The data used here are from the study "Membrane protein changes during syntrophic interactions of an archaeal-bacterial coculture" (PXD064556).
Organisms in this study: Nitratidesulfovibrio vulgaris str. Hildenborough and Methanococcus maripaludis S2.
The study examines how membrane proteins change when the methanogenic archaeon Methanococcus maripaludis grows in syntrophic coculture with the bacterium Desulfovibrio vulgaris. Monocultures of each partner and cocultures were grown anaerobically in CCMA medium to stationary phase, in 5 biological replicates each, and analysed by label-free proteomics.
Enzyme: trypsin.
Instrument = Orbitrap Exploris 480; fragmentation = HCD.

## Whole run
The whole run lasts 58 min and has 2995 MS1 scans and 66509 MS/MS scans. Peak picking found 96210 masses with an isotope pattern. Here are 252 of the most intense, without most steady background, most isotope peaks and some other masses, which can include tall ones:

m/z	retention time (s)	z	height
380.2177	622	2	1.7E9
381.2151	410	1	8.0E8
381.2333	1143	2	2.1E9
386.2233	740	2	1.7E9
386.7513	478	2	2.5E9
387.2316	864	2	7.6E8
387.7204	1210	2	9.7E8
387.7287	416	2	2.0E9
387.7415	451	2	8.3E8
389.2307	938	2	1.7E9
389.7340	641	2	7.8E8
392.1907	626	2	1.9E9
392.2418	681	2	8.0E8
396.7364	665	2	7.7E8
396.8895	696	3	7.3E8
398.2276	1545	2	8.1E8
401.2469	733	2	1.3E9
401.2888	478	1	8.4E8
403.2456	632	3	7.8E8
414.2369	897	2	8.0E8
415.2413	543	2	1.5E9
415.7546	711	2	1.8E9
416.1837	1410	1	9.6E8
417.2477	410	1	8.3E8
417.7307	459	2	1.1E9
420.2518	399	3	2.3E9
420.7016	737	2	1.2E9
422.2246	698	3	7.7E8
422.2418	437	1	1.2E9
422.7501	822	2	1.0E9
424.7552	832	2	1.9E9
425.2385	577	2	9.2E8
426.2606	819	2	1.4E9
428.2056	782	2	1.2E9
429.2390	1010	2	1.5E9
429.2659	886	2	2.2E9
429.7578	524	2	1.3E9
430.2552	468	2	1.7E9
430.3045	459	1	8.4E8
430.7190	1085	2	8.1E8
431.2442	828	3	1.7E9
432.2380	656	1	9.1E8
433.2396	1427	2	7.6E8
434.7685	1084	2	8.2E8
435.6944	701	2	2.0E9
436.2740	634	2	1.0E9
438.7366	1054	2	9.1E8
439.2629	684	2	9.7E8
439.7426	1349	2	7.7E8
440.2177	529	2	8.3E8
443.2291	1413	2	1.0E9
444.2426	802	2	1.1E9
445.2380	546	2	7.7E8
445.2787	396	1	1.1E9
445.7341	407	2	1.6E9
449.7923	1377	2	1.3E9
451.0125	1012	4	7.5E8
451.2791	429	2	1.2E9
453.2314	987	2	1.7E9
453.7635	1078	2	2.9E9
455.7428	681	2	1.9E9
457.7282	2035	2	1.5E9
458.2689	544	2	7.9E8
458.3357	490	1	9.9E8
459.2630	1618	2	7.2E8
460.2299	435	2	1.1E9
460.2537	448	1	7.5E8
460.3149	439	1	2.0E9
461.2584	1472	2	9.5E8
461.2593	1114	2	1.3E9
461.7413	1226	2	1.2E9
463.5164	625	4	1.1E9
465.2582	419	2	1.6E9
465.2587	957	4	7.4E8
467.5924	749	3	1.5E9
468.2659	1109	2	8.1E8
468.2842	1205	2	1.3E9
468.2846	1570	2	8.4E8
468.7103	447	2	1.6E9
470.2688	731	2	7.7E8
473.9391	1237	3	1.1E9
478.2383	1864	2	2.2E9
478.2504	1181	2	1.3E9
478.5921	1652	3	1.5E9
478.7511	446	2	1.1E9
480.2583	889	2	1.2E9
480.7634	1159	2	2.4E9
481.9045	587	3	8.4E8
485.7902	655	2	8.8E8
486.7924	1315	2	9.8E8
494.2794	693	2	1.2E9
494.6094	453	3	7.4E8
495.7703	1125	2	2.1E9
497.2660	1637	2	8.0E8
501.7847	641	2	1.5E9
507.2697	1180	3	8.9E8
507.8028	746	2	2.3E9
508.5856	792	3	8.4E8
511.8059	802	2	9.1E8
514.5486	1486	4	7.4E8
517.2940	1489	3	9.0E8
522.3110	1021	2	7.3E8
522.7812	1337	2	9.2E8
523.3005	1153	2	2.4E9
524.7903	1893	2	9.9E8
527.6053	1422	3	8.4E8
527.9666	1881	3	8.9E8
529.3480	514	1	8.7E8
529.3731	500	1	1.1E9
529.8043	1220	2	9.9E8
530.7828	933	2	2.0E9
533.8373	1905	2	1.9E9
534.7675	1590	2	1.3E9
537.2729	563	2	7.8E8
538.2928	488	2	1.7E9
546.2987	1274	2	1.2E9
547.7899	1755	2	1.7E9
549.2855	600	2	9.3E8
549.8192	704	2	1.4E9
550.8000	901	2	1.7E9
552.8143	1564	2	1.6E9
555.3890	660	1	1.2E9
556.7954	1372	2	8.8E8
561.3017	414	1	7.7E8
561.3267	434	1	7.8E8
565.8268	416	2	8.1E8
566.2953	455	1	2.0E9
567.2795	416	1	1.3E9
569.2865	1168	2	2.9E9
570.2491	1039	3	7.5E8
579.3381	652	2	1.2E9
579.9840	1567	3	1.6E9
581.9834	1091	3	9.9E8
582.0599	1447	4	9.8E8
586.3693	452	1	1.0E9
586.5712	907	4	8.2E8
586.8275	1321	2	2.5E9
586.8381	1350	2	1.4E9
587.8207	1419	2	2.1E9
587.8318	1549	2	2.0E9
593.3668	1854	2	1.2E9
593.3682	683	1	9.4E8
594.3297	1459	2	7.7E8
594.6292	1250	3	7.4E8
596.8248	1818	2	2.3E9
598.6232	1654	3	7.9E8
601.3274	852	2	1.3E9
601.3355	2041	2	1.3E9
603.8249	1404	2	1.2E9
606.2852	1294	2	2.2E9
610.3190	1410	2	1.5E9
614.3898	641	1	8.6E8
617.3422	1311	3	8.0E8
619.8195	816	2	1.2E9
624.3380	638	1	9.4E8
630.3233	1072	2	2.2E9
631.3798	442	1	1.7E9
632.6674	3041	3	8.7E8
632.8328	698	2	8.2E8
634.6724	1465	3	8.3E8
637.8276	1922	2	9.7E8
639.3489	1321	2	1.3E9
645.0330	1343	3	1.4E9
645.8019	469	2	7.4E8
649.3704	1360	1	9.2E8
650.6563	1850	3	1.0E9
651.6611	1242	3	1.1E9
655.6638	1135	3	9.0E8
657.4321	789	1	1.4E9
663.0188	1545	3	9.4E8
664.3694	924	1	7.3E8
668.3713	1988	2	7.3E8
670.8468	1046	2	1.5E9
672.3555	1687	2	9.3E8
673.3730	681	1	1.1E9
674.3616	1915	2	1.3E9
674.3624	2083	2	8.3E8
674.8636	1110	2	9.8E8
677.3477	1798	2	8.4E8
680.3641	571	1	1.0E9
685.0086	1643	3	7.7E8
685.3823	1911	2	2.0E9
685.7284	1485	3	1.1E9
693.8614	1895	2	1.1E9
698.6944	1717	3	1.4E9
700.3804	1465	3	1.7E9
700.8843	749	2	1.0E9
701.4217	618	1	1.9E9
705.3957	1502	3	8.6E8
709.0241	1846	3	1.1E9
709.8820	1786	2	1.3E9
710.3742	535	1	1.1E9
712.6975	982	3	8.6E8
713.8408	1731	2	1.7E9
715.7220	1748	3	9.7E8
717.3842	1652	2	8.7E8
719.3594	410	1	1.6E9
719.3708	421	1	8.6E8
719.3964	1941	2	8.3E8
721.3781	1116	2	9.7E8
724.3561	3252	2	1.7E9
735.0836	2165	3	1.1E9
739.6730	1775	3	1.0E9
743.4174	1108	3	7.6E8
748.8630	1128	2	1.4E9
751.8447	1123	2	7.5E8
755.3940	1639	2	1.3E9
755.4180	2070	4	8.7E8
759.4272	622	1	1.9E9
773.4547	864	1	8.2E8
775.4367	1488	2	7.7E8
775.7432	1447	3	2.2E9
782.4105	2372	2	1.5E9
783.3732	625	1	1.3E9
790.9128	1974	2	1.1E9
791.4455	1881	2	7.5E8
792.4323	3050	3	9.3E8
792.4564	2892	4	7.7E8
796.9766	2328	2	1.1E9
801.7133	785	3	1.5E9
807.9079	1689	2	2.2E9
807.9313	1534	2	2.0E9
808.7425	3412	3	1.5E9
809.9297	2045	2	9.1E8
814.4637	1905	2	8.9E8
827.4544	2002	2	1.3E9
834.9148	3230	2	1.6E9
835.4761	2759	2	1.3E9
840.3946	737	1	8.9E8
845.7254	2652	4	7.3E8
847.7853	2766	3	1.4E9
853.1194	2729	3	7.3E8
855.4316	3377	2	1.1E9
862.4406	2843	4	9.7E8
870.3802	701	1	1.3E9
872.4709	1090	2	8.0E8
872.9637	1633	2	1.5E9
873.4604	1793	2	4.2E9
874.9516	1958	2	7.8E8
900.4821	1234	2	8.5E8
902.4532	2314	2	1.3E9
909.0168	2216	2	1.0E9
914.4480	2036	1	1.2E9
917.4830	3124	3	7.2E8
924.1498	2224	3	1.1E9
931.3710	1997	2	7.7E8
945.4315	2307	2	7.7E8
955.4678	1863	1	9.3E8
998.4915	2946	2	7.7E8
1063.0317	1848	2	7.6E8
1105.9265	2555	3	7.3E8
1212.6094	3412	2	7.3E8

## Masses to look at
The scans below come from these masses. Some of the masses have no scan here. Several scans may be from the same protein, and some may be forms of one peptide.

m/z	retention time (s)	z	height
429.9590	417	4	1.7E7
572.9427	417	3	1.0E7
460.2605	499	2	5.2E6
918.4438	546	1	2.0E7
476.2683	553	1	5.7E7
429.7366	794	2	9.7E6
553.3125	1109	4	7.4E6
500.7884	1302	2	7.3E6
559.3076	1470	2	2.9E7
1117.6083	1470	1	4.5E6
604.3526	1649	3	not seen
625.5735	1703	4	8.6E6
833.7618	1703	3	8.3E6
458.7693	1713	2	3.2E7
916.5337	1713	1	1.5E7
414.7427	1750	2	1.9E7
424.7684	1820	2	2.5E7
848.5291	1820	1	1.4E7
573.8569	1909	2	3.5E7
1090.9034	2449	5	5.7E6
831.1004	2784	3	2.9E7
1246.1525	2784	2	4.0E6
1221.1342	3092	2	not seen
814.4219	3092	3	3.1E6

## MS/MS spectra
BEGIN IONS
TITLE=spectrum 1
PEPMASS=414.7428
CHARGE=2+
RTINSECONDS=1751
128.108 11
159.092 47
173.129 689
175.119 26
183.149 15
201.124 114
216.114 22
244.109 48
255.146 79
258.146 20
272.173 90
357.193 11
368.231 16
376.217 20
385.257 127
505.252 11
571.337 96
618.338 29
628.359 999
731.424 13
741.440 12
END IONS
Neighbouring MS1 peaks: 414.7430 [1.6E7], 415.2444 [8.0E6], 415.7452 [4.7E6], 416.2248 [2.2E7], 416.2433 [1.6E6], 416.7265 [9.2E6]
Peptide call: SLGWLPR
P(correct): 0.99
Ions assigned: 175.119 = y1, 272.173 = y2, 385.257 = y3, 571.337 = y4, 628.359 = y5, 741.440 = y6, 201.124 = b2, 258.146 = b3, 255.146 = y2-NH3, 368.231 = y3-NH3, 173.129 = a2, 216.114 = internal-GW-CO, 244.109 = internal-GW, 357.193 = internal-LGW, 159.092 = immonium W

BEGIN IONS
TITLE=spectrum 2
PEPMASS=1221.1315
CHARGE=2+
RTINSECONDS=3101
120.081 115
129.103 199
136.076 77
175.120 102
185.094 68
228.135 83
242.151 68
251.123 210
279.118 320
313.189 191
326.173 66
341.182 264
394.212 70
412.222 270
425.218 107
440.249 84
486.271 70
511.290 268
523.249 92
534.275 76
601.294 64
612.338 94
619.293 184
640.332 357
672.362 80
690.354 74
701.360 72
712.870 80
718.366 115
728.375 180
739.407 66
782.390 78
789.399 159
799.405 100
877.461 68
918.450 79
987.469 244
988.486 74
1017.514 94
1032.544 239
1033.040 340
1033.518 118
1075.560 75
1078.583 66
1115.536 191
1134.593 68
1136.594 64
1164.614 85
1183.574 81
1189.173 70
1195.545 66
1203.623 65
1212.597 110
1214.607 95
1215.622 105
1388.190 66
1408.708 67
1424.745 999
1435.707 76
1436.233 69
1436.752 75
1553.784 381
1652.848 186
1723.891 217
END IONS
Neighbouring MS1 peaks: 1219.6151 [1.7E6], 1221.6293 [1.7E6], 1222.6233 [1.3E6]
Peptide call: FMVPSGVAVEPLVQGMAGFVYSR
P(correct): 0.99
Ions assigned: 175.120 = y1, 425.218 = y3, 728.375 = y6, 799.405 = y7, 987.469 = y9, 1115.536 = y10, 1214.607 = y11, 1424.745 = y13, 712.870 = y13^2+, 1553.784 = y14, 1652.848 = y15, 1723.891 = y16, 1032.544 = y20^2+, 279.118 = b2, 619.293 = b6, 718.366 = b7, 789.399 = b8, 1017.514 = b10, 782.390 = y7-NH3, 1436.752 = b14-H2O, 251.123 = a2, 185.094 = internal-PS, 228.135 = internal-VQ, 326.173 = internal-VEP, 341.182 = internal-VPSG, 412.222 = internal-PSGVA, 511.290 = internal-PSGVAV, 120.081 = immonium F, 136.076 = immonium Y, 1033.040 = y20^2+ 13C

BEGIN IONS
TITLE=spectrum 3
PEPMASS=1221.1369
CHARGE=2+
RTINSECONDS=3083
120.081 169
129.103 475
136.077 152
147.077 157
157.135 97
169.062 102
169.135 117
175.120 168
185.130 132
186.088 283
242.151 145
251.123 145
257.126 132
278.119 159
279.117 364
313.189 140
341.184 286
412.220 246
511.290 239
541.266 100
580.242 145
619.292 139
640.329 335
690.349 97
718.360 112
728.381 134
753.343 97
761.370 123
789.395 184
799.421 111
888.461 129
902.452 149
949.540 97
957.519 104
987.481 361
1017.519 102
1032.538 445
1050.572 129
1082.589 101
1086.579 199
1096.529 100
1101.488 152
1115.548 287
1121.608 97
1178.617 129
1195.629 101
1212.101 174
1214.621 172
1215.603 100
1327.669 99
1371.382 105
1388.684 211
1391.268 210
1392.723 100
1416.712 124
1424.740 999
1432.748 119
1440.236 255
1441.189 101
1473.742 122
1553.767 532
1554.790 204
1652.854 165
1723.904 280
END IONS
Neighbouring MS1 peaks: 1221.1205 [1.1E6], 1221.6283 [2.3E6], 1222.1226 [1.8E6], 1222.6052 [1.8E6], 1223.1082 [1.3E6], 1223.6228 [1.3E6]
The same precursor as scan 2 and at about the same time. The peaks in common include scan 2's y9, y10, y11, y13, y14, y15, y16 and y20^2+.
Peptide call: FMVPSGVAVEPLVQGMAGFVYSR
P(correct): 0.90
Ions assigned: 175.120 = y1, 728.381 = y6, 799.421 = y7, 987.481 = y9, 1115.548 = y10, 1214.621 = y11, 1327.669 = y12, 1424.740 = y13, 1553.767 = y14, 1652.854 = y15, 1723.904 = y16, 1032.538 = y20^2+, 279.117 = b2, 619.292 = b6, 718.360 = b7, 789.395 = b8, 888.461 = b9, 1017.519 = b10, 1096.529 = b11-H2O, 251.123 = a2, 1212.101 = precursor-H2O^2+, 186.088 = internal-QG, 341.184 = internal-VPSG, 412.220 = internal-PSGVA, 511.290 = internal-PSGVAV, 120.081 = immonium F, 136.077 = immonium Y

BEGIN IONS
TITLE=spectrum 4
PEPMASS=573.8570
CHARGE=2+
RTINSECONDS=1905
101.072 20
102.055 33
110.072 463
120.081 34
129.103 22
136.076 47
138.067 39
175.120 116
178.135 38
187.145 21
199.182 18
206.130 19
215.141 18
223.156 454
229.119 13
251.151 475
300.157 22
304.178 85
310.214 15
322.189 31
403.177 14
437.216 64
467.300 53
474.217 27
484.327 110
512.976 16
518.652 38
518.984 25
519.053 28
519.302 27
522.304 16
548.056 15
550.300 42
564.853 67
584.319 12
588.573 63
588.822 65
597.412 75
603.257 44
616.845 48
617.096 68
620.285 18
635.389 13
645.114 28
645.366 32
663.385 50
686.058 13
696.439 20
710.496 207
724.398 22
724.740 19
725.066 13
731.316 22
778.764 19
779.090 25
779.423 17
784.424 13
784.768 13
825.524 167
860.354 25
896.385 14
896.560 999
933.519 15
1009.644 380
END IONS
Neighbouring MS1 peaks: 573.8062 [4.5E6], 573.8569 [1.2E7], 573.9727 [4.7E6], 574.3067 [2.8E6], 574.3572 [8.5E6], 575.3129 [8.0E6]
Peptide call: HLADLLPLVR
P(correct): 0.99
Ions assigned: 175.120 = y1, 484.327 = y4, 597.412 = y5, 710.496 = y6, 825.524 = y7, 896.560 = y8, 1009.644 = y9, 251.151 = b2, 322.189 = b3, 437.216 = b4, 550.300 = b5, 663.385 = b6, 467.300 = y4-NH3, 304.178 = b3-H2O, 223.156 = a2, 522.304 = a5, 635.389 = a6, 564.853 = precursor-H2O^2+, 229.119 = internal-DL, 300.157 = internal-LAD, 310.214 = internal-PLV, 110.072 = immonium H

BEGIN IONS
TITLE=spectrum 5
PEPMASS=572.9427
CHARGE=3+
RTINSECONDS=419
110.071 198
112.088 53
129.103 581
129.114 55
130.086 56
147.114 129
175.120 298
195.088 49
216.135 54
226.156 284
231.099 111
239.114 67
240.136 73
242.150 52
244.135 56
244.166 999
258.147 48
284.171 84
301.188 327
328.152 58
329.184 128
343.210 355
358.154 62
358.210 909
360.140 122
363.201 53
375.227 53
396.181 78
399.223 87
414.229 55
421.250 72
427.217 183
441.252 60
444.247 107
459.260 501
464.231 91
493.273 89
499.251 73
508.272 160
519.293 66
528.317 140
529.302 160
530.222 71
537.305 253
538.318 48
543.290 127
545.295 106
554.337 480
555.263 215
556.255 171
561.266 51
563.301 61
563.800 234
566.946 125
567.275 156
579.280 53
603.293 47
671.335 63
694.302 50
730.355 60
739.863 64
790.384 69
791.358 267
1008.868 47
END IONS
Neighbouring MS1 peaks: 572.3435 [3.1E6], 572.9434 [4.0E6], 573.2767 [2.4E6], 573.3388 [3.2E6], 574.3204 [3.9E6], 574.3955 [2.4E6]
Peptide call: HTHHGLDKPDTDTSR
P(correct): 0.99
Ions assigned: 175.120 = y1, 363.201 = y3, 579.280 = y5, 694.302 = y6, 791.358 = y7, 396.181 = y7^2+, 671.335 = y12^2+, 739.863 = y13^2+, 790.384 = y14^2+, 239.114 = b2, 231.099 = y4-NH3^2+, 561.266 = y5-H2O, 566.946 = precursor-H2O^3+, 567.275 = precursor-NH3^3+, 110.071 = immonium H, 112.088 = immonium R-NH3, 129.114 = immonium R

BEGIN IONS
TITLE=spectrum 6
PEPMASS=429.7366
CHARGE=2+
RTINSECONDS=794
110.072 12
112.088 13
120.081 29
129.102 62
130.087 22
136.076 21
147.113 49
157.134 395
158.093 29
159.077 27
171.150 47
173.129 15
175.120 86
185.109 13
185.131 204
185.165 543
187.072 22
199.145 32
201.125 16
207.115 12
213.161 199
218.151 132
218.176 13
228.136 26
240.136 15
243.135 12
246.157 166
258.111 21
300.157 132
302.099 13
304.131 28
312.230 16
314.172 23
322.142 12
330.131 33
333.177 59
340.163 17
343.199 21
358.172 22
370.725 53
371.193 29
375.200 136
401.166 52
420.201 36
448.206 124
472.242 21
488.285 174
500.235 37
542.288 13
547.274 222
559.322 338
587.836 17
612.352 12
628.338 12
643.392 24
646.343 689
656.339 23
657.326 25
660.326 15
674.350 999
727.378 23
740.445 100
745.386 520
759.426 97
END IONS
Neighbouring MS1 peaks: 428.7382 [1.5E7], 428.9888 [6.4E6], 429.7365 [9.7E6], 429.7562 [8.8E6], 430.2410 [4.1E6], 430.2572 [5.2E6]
Peptide call: LADAIEAR
P(correct): 0.90
Ions assigned: 175.120 = y1, 246.157 = y2, 375.200 = y3, 488.285 = y4, 559.322 = y5, 674.350 = y6, 745.386 = y7, 185.131 = b2, 300.157 = b3, 371.193 = b4, 158.093 = y1-NH3, 358.172 = y3-NH3, 656.339 = y6-H2O, 657.326 = y6-NH3, 727.378 = y7-H2O, 157.134 = a2, 343.199 = a4, 159.077 = internal-AD-CO, 187.072 = internal-AD, 243.135 = internal-IE, 258.111 = internal-ADA, 314.172 = internal-AIE, 112.088 = immonium R-NH3
Looks chimeric with: VIVVDDAK, 2+, precursor 429.75. Ions: 147.113 = y1, 213.161 = b2, 218.151 = y2, 312.230 = b3, 333.177 = y3, 448.206 = y4, 547.274 = y5, 646.343 = y6, 759.426 = y7

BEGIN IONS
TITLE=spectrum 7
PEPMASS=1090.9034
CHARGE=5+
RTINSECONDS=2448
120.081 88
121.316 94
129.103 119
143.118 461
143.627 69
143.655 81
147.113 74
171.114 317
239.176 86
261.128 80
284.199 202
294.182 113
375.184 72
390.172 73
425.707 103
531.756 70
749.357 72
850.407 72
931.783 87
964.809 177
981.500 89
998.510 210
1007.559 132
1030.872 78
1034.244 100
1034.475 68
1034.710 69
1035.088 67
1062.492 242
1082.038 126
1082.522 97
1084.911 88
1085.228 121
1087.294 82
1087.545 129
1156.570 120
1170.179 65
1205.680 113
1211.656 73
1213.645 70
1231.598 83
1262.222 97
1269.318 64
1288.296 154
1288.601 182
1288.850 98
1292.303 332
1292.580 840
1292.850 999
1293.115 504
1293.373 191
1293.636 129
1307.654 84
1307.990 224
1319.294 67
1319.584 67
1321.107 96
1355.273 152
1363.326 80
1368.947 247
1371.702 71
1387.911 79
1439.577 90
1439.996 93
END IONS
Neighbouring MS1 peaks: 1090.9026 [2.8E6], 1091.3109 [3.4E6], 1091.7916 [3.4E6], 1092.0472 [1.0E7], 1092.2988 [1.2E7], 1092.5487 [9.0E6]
Peptide call: not identified

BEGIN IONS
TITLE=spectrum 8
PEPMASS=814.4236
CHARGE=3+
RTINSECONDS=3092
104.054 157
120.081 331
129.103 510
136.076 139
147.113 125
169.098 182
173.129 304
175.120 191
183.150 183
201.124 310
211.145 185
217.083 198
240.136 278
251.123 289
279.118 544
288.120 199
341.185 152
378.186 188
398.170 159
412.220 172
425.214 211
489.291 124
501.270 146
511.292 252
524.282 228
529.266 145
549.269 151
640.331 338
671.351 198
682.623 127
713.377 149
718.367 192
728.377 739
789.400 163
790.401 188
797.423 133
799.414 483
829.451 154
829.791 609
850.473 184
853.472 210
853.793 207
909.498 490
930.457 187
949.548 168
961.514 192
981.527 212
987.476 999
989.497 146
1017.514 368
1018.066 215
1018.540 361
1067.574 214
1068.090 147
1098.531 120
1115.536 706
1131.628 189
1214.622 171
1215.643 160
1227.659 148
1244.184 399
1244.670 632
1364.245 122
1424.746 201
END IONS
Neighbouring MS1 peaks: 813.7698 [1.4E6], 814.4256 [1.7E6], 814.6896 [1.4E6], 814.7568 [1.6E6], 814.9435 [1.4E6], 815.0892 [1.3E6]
The same neutral mass as scan 2, in a different charge state and at about the same time. Shared peaks include scan 2's b10, y1, y3, y6, y7, y9, y10 and y13.
Peptide call: FMVPSGVAVEPLVQGMAGFVYSR
P(correct): 0.99
Ions assigned: 175.120 = y1, 425.214 = y3, 524.282 = y4, 671.351 = y5, 728.377 = y6, 799.414 = y7, 930.457 = y8, 987.476 = y9, 1115.536 = y10, 1424.746 = y13, 279.118 = b2, 378.186 = b3, 718.367 = b7, 789.400 = b8, 1017.514 = b10, 1227.659 = b12, 549.269 = y10-H2O^2+, 251.123 = a2, 183.150 = internal-PL-CO, 211.145 = internal-PL, 341.185 = internal-VPSG, 412.220 = internal-PSGVA, 511.292 = internal-PSGVAV, 104.054 = immonium M, 120.081 = immonium F, 136.076 = immonium Y

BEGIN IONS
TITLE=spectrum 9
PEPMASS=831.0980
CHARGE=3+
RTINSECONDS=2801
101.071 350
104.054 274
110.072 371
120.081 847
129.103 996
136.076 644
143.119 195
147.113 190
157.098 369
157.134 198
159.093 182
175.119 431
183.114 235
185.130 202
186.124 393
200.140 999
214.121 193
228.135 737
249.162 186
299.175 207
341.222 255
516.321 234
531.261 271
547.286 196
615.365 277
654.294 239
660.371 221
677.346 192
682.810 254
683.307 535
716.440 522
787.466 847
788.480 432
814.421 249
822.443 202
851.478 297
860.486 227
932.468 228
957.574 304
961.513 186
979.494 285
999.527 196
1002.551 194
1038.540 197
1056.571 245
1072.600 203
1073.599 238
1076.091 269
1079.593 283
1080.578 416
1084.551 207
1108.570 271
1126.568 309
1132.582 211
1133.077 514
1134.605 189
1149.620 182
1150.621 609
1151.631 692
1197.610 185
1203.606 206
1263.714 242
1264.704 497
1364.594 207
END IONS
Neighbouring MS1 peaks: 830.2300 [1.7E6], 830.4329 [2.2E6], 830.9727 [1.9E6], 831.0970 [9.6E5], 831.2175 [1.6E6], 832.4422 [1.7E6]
Peptide call: VGAPPLPHFGADEMDGLASLVLER
P(correct): 0.90
Ions assigned: 175.119 = y1, 516.321 = y4, 716.440 = y6, 787.466 = y7, 957.574 = y9, 1072.600 = y10, 1132.582 = y21^2+, 157.098 = b2, 228.135 = b3, 979.494 = b20-H2O^2+, 129.103 = a2, 200.140 = a3, 104.054 = immonium M, 110.072 = immonium H, 120.081 = immonium F, 1073.599 = y10 13C, 1133.077 = y21^2+ 13C

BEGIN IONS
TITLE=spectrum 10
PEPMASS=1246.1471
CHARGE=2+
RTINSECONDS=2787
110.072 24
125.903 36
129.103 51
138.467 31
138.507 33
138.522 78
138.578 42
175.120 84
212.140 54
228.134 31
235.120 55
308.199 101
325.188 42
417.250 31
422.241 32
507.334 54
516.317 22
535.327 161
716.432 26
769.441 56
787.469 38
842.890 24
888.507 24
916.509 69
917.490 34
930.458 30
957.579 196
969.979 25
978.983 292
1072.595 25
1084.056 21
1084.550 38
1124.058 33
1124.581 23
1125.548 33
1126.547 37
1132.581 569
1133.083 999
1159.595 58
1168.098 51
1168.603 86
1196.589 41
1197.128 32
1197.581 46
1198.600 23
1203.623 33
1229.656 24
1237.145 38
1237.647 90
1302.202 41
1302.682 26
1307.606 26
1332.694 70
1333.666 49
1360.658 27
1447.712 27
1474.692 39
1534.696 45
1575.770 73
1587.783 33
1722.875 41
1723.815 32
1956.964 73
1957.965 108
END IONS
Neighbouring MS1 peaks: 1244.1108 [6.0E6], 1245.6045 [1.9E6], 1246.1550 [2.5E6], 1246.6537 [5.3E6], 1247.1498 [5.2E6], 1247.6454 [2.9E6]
Same neutral mass as scan 9, in a different charge state and at about the same time. The peaks in common include scan 9's b3, y1, y4, y6, y7, y9, y10 and y21^2+.
Peptide call: VGAPPLPHFGADEMDGLASLVLER
P(correct): 0.99
Ions assigned: 175.120 = y1, 417.250 = y3, 516.317 = y4, 716.432 = y6, 787.469 = y7, 957.579 = y9, 1072.595 = y10, 1332.694 = y12, 1447.712 = y13, 1575.770 = y15, 930.458 = y17^2+, 1956.964 = y18, 978.983 = y18^2+, 1084.056 = y20^2+, 1132.581 = y21^2+, 1168.098 = y22^2+, 1196.589 = y23^2+, 228.134 = b3, 325.188 = b4, 422.241 = b5, 535.327 = b6, 769.441 = b8, 916.509 = b9, 1159.595 = b12, 1534.696 = b15, 969.979 = y18-H2O^2+, 1124.058 = y21-NH3^2+, 1957.965 = b20-H2O, 129.103 = a2, 507.334 = a6, 888.507 = a9, 1237.145 = precursor-H2O^2+, 1237.647 = precursor-NH3^2+, 235.120 = internal-PH, 308.199 = internal-PPL, 110.072 = immonium H, 1084.550 = y20^2+ 13C, 1133.083 = y21^2+ 13C, 1168.603 = y22^2+ 13C

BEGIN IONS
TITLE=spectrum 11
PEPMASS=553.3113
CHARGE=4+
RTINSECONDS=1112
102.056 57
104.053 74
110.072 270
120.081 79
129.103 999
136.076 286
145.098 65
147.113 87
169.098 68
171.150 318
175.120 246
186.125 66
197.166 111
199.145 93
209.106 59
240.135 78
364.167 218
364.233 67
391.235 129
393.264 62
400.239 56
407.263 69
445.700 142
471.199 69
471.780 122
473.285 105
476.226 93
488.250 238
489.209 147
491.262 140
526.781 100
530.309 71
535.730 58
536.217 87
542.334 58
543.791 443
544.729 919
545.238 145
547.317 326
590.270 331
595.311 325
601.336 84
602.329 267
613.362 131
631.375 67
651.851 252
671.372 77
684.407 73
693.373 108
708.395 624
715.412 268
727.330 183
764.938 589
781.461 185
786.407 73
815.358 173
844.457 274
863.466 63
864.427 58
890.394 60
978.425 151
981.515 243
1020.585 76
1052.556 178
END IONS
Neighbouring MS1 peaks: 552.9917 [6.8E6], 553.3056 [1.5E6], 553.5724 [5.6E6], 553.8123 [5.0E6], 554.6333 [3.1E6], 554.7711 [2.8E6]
Peptide call: unidentified
Some peaks fit a peptide that may have been co-isolated: KLLLHAHEIENLAR, 3+, precursor 552.99. Ions: 175.120 = y1, 473.285 = y4, 602.329 = y5, 715.412 = y6, 844.457 = y7, 981.515 = y8, 1052.556 = y9

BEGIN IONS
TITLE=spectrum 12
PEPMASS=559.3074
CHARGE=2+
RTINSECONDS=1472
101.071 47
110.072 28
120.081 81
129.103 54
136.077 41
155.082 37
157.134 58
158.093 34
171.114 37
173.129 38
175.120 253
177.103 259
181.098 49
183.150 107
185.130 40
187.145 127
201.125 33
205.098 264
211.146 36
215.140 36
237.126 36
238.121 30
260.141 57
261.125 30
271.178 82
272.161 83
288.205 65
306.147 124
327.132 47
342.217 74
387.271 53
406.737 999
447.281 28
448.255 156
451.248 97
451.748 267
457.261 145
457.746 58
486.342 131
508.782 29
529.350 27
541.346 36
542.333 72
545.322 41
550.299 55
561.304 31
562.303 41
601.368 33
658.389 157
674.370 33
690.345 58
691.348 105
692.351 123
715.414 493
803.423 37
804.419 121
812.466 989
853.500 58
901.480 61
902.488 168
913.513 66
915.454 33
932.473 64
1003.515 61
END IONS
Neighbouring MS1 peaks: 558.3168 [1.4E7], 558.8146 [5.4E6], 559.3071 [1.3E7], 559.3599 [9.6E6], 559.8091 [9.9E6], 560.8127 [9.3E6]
Peptide call: GFTPGGDVVIR
P(correct): 0.99
Ions assigned: 175.120 = y1, 288.205 = y2, 387.271 = y3, 486.342 = y4, 601.368 = y5, 658.389 = y6, 715.414 = y7, 812.466 = y8, 406.737 = y8^2+, 913.513 = y9, 457.261 = y9^2+, 205.098 = b2, 306.147 = b3, 158.093 = y1-NH3, 271.178 = y2-NH3, 448.255 = y9-H2O^2+, 177.103 = a2, 550.299 = precursor-H2O^2+, 155.082 = internal-PG, 327.132 = internal-PGGD, 120.081 = immonium F

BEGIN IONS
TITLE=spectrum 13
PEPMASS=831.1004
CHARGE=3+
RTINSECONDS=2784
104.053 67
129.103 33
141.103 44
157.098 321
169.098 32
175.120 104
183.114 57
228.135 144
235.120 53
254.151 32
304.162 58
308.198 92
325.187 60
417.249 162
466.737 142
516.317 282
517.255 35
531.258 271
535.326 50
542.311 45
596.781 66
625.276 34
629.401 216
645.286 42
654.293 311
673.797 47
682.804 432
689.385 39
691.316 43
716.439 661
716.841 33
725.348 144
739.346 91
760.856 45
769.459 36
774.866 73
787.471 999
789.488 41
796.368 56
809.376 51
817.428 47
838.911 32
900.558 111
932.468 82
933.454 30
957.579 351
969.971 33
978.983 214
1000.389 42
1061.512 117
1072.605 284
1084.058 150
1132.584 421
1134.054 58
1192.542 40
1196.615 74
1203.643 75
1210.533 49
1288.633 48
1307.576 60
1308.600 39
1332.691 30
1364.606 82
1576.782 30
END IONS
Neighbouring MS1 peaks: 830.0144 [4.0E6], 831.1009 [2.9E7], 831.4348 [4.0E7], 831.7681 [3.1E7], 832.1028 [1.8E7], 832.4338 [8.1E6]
Same neutral mass as scan 10, in a different charge state and at about the same time. The peaks in common include scan 10's y7, y9, y10, y12, y18^2+, y20^2+, y21^2+ and y23^2+.
Peptide call: VGAPPLPHFGADEMDGLASLVLER
P(correct): 0.99
Ions assigned: 175.120 = y1, 304.162 = y2, 417.249 = y3, 516.317 = y4, 629.401 = y5, 716.439 = y6, 787.471 = y7, 900.558 = y8, 957.579 = y9, 1072.605 = y10, 1203.643 = y11, 1332.691 = y12, 978.983 = y18^2+, 1084.058 = y20^2+, 1132.584 = y21^2+, 1196.615 = y23^2+, 157.098 = b2, 228.135 = b3, 325.187 = b4, 535.326 = b6, 1288.633 = b13, 796.368 = b16^2+, 769.459 = y7-H2O, 969.971 = y18-H2O^2+, 129.103 = a2, 141.103 = internal-AP-CO, 169.098 = internal-AP, 235.120 = internal-PH, 308.198 = internal-PPL, 542.311 = internal-PPLPH, 625.276 = internal-PHFGAD, 689.385 = internal-PPLPHF, 104.053 = immonium M

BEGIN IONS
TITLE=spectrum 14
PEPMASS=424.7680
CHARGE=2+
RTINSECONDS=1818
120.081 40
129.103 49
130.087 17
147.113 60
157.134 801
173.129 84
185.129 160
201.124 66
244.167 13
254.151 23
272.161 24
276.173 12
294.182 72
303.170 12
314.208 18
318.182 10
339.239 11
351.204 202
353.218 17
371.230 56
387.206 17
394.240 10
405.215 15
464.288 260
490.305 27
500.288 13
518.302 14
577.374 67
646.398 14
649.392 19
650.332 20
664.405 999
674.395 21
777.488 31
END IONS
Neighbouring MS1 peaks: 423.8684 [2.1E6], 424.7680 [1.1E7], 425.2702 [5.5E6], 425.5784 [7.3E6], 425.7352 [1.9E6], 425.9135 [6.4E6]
Peptide call: AISIIGFK
P(correct): 0.99
Ions assigned: 147.113 = y1, 294.182 = y2, 351.204 = y3, 464.288 = y4, 577.374 = y5, 664.405 = y6, 777.488 = y7, 185.129 = b2, 272.161 = b3, 129.103 = y1-H2O, 130.087 = y1-NH3, 276.173 = y2-H2O, 646.398 = y6-H2O, 254.151 = b3-H2O, 157.134 = a2, 244.167 = a3, 173.129 = internal-IS-CO, 201.124 = internal-IS, 314.208 = internal-ISI, 318.182 = internal-IGF, 371.230 = internal-SIIG, 120.081 = immonium F

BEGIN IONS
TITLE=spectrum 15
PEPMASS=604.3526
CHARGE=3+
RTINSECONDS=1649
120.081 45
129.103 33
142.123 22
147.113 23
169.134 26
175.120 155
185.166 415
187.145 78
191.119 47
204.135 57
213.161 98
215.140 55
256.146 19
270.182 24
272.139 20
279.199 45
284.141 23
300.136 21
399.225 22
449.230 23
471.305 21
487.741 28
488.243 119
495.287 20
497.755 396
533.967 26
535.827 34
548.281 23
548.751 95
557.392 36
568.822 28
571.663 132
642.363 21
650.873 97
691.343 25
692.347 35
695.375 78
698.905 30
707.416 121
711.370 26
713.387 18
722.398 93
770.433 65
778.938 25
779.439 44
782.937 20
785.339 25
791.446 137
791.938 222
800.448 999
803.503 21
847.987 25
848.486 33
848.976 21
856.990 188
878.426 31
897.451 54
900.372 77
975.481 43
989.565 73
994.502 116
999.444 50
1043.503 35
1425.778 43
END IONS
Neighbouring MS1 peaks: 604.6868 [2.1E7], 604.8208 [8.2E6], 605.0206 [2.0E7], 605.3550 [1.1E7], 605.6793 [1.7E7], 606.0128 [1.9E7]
Peptide call: no reliable match

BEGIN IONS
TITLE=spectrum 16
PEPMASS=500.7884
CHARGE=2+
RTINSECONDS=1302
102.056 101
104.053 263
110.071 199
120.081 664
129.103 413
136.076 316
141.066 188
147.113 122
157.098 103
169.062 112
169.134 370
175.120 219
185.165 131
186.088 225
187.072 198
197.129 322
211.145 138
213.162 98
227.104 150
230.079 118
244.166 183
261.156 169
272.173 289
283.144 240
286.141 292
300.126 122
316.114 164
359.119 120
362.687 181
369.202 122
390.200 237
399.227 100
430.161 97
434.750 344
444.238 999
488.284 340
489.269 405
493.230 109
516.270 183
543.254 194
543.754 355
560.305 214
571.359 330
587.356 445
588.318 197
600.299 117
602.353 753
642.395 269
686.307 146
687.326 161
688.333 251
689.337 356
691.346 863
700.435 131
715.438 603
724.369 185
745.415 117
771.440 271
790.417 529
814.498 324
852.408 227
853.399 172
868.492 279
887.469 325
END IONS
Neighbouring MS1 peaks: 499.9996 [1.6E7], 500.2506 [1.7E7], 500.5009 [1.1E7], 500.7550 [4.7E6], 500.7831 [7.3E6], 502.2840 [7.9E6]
Peptide call: ADVLLVEGGK
P(correct): 0.99
Ions assigned: 147.113 = y1, 261.156 = y3, 390.200 = y4, 489.269 = y5, 602.353 = y6, 715.438 = y7, 814.498 = y8, 187.072 = b2, 286.141 = b3, 399.227 = b4, 129.103 = y1-H2O, 169.062 = b2-H2O, 102.056 = immonium E
Looks chimeric with: IPVMLDNAK, 2+, precursor 500.78. Ions: 211.145 = b2, 560.305 = y5, 691.346 = y6, 790.417 = y7, 887.469 = y8

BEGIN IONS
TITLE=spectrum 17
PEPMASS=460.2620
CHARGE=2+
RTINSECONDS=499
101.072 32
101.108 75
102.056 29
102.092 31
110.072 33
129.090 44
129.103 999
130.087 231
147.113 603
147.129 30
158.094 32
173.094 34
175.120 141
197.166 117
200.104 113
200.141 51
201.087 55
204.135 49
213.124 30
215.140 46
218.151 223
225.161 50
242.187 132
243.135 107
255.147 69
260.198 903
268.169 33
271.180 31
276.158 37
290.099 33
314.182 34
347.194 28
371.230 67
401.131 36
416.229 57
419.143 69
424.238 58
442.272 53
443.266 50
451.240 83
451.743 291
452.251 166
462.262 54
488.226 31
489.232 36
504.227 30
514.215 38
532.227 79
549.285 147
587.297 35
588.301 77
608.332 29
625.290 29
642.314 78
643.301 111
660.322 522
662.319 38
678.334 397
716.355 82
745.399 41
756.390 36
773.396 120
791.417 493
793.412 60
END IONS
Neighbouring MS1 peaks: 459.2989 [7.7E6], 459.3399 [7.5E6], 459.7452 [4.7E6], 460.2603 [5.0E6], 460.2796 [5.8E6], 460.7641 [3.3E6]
Peptide call: KLESSDLK
P(correct): 0.50
Also possible: KIESSDLK - 0.50
The sequence fits with Ile and with Leu.
Ions assigned, taking the likeliest candidate: 147.113 = y1, 260.198 = y2, 462.262 = y4, 549.285 = y5, 678.334 = y6, 791.417 = y7, 242.187 = b2, 371.230 = b3, 660.322 = b6, 129.103 = y1-H2O, 130.087 = y1-NH3, 225.161 = b2-NH3, 642.314 = b6-H2O, 643.301 = b6-NH3, 101.108 = a1, 451.743 = precursor-NH3^2+, 215.140 = internal-LE-CO, 243.135 = internal-LE, 290.099 = internal-SSD, 419.143 = internal-ESSD, 102.056 = immonium E

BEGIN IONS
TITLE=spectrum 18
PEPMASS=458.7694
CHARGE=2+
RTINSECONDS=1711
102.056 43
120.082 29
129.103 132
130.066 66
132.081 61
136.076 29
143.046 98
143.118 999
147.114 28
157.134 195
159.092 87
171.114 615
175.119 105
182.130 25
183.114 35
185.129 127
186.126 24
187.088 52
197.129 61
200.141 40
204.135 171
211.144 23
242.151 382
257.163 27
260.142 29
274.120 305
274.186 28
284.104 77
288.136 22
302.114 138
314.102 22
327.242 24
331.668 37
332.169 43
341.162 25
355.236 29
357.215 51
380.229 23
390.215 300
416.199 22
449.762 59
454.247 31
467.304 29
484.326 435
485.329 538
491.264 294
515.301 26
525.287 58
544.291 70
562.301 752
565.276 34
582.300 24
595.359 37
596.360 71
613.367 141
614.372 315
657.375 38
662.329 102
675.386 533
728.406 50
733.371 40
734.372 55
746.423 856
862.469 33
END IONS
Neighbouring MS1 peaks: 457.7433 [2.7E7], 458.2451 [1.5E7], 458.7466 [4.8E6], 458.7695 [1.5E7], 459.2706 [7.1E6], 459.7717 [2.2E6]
Peptide call: GLALATWGK
P(correct): 0.99
Ions assigned: 147.114 = y1, 204.135 = y2, 390.215 = y3, 491.264 = y4, 562.301 = y5, 675.386 = y6, 746.423 = y7, 171.114 = b2, 242.151 = b3, 355.236 = b4, 129.103 = y1-H2O, 186.126 = y2-H2O, 544.291 = y5-H2O, 657.375 = y6-H2O, 728.406 = y7-H2O, 143.118 = a2, 327.242 = a4, 449.762 = precursor-H2O^2+, 157.134 = internal-LA-CO, 185.129 = internal-LA, 260.142 = internal-TW-CO, 288.136 = internal-TW, 357.215 = internal-ALAT, 159.092 = immonium W

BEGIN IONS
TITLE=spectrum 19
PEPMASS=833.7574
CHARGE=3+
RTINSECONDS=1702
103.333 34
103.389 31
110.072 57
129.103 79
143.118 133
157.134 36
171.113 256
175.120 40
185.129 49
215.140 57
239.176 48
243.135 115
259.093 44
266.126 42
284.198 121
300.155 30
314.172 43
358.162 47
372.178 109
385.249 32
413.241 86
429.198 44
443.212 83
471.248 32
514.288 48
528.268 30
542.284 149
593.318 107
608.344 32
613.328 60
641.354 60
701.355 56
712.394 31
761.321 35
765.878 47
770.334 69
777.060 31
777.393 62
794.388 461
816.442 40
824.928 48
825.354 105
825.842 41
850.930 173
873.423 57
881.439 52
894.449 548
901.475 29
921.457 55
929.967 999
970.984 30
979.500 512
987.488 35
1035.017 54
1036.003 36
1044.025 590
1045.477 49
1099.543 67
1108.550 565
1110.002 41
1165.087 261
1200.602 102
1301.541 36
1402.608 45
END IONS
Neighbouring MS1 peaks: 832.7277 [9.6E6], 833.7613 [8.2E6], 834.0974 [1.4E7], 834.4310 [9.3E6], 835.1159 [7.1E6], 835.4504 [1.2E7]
Peptide call: VALEEVASLGETDRGAGGFGHTGRI
P(correct): 0.90
Ions assigned: 901.475 = y9, 593.318 = y12^2+, 701.355 = y14^2+, 765.878 = y15^2+, 794.388 = y16^2+, 850.930 = y17^2+, 894.449 = y18^2+, 929.967 = y19^2+, 979.500 = y20^2+, 1044.025 = y21^2+, 1108.550 = y22^2+, 1165.087 = y23^2+, 777.060 = y23^3+, 1200.602 = y24^2+, 171.113 = b2, 284.198 = b3, 413.241 = b4, 542.284 = b5, 641.354 = b6, 712.394 = b7, 970.984 = y20-NH3^2+, 1035.017 = y21-H2O^2+, 1099.543 = y22-H2O^2+, 921.457 = b19-H2O^2+, 143.118 = a2, 385.249 = a4, 514.288 = a5, 157.134 = internal-AL-CO, 185.129 = internal-AL, 215.140 = internal-LE-CO, 243.135 = internal-LE, 259.093 = internal-EE, 300.155 = internal-EVA, 314.172 = internal-ALE, 358.162 = internal-EEV, 372.178 = internal-LEE, 429.198 = internal-EEVA, 443.212 = internal-ALEE, 471.248 = internal-LEEV, 110.072 = immonium H, 777.393 = y23^3+ 13C

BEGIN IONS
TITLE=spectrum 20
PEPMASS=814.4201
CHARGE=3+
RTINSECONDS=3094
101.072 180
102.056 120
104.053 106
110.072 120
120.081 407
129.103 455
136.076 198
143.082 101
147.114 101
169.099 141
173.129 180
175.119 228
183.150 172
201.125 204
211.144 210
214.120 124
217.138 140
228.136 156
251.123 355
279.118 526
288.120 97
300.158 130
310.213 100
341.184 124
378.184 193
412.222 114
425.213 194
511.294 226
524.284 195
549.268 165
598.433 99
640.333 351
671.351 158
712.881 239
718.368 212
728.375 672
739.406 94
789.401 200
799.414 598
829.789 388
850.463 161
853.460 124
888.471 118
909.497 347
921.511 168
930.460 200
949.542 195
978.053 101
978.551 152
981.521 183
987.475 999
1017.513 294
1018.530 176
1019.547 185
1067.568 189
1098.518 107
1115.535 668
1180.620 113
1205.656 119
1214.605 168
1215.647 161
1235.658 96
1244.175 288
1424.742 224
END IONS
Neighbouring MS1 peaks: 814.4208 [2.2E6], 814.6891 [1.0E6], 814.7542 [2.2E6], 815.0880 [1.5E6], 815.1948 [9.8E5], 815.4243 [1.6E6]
The same neutral mass as scan 2, at another charge and at about the same time. Shared peaks include that scan's y3, y6, y7, y9, y10, y11, y13 and y13^2+.
Peptide call: FMVPSGVAVEPLVQGMAGFVYSR
P(correct): 0.99
Ions assigned: 175.119 = y1, 425.213 = y3, 524.284 = y4, 671.351 = y5, 728.375 = y6, 799.414 = y7, 930.460 = y8, 987.475 = y9, 1115.535 = y10, 1214.605 = y11, 1424.742 = y13, 712.881 = y13^2+, 279.118 = b2, 378.184 = b3, 718.368 = b7, 789.401 = b8, 888.471 = b9, 1017.513 = b10, 1098.518 = y10-NH3, 549.268 = y10-H2O^2+, 251.123 = a2, 183.150 = internal-PL-CO, 211.144 = internal-PL, 228.136 = internal-VQ, 300.158 = internal-AVE, 310.213 = internal-PLV, 341.184 = internal-VPSG, 412.222 = internal-PSGVA, 511.294 = internal-PSGVAV, 101.072 = immonium Q, 102.056 = immonium E, 104.053 = immonium M, 120.081 = immonium F, 136.076 = immonium Y

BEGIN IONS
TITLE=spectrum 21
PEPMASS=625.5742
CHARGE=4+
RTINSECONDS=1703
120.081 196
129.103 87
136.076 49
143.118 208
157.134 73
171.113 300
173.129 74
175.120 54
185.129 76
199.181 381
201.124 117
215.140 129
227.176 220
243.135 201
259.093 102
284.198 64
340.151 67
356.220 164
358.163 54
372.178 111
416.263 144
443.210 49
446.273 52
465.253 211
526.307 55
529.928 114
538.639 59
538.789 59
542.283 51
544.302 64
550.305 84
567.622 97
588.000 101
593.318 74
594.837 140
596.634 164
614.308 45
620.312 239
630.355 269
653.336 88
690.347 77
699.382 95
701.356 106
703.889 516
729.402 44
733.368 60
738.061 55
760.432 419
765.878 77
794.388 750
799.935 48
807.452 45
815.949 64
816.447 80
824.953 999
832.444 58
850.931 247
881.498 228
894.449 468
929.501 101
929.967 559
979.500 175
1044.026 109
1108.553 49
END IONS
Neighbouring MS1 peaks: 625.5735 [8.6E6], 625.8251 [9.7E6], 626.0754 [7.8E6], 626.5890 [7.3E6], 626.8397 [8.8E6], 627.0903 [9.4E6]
Same neutral mass as scan 19, in a different charge state and at about the same time. Shared peaks include scan 19's y15^2+, y16^2+, y17^2+, y18^2+, y19^2+, y20^2+, y21^2+ and y22^2+.
Peptide call: VALEEVASLGETDRGAGGFGHTGRI
P(correct): 0.99
Ions assigned: 446.273 = y4, 593.318 = y12^2+, 701.356 = y14^2+, 765.878 = y15^2+, 794.388 = y16^2+, 529.928 = y16^3+, 850.931 = y17^2+, 567.622 = y17^3+, 894.449 = y18^2+, 596.634 = y18^3+, 929.967 = y19^2+, 620.312 = y19^3+, 979.500 = y20^2+, 653.336 = y20^3+, 1044.026 = y21^2+, 1108.553 = y22^2+, 171.113 = b2, 284.198 = b3, 542.283 = b5, 143.118 = a2, 157.134 = internal-AL-CO, 173.129 = internal-SL-CO, 185.129 = internal-AL, 201.124 = internal-SL, 215.140 = internal-LE-CO, 243.135 = internal-LE, 259.093 = internal-EE, 340.151 = internal-EEV-H2O, 358.163 = internal-EEV, 372.178 = internal-LEE, 120.081 = immonium F

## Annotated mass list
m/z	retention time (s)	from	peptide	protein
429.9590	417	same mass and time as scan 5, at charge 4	HTHHGLDKPDTDTSR	Molybdopterin-guanine dinucleotide biosynthesis protein B, putative (Q72EI9)
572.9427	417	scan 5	HTHHGLDKPDTDTSR	Molybdopterin-guanine dinucleotide biosynthesis protein B, putative (Q72EI9)
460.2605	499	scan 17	KLESSDLK (I or L uncertain)	carA
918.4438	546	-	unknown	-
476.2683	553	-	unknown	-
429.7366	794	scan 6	LADAIEAR	Molybdopterin-guanine dinucleotide biosynthesis protein B, putative (Q72EI9)
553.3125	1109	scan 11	unknown	-
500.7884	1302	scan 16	ADVLLVEGGK	Molybdopterin-guanine dinucleotide biosynthesis protein B, putative (Q72EI9)
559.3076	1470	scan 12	GFTPGGDVVIR	Molybdopterin-guanine dinucleotide biosynthesis protein B, putative (Q72EI9)
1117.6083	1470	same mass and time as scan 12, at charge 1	GFTPGGDVVIR	Molybdopterin-guanine dinucleotide biosynthesis protein B, putative (Q72EI9)
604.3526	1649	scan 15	unknown	-
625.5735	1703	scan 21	VALEEVASLGETDRGAGGFGHTGRI	dut
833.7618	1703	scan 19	VALEEVASLGETDRGAGGFGHTGRI	dut
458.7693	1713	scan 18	GLALATWGK	Molybdopterin-guanine dinucleotide biosynthesis protein B, putative (Q72EI9)
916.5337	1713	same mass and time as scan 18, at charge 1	GLALATWGK	Molybdopterin-guanine dinucleotide biosynthesis protein B, putative (Q72EI9)
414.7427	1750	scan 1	SLGWLPR	Molybdopterin-guanine dinucleotide biosynthesis protein B, putative (Q72EI9)
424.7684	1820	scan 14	AISIIGFK	Molybdopterin-guanine dinucleotide biosynthesis protein B, putative (Q72EI9)
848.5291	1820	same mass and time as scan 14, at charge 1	AISIIGFK	Molybdopterin-guanine dinucleotide biosynthesis protein B, putative (Q72EI9)
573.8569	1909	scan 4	HLADLLPLVR	Molybdopterin-guanine dinucleotide biosynthesis protein B, putative (Q72EI9)
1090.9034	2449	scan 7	unknown	-
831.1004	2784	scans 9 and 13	VGAPPLPHFGADEMDGLASLVLER	Molybdopterin-guanine dinucleotide biosynthesis protein B, putative (Q72EI9)
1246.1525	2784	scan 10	VGAPPLPHFGADEMDGLASLVLER	Molybdopterin-guanine dinucleotide biosynthesis protein B, putative (Q72EI9)
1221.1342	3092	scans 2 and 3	FMVPSGVAVEPLVQGMAGFVYSR	dut
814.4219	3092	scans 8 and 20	FMVPSGVAVEPLVQGMAGFVYSR	dut

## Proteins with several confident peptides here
- Scans 1, 4, 5, 6, 9, 10, 12, 13, 14, 16 and 18: 9 peptides of Molybdopterin-guanine dinucleotide biosynthesis protein B, putative (DVU_0589, Q72EI9, Nitratidesulfovibrio vulgaris). These scans cover residues 12-19, 30-37, 46-60, 85-111, 127-159 and 232-242 of its 246 residues.
- Scans 2, 3, 8, 19, 20 and 21: 2 peptides of dUTP diphosphatase (dut, Q729K2, Nitratidesulfovibrio vulgaris). These scans cover residues 50-72 and 129-153 of its 153 residues.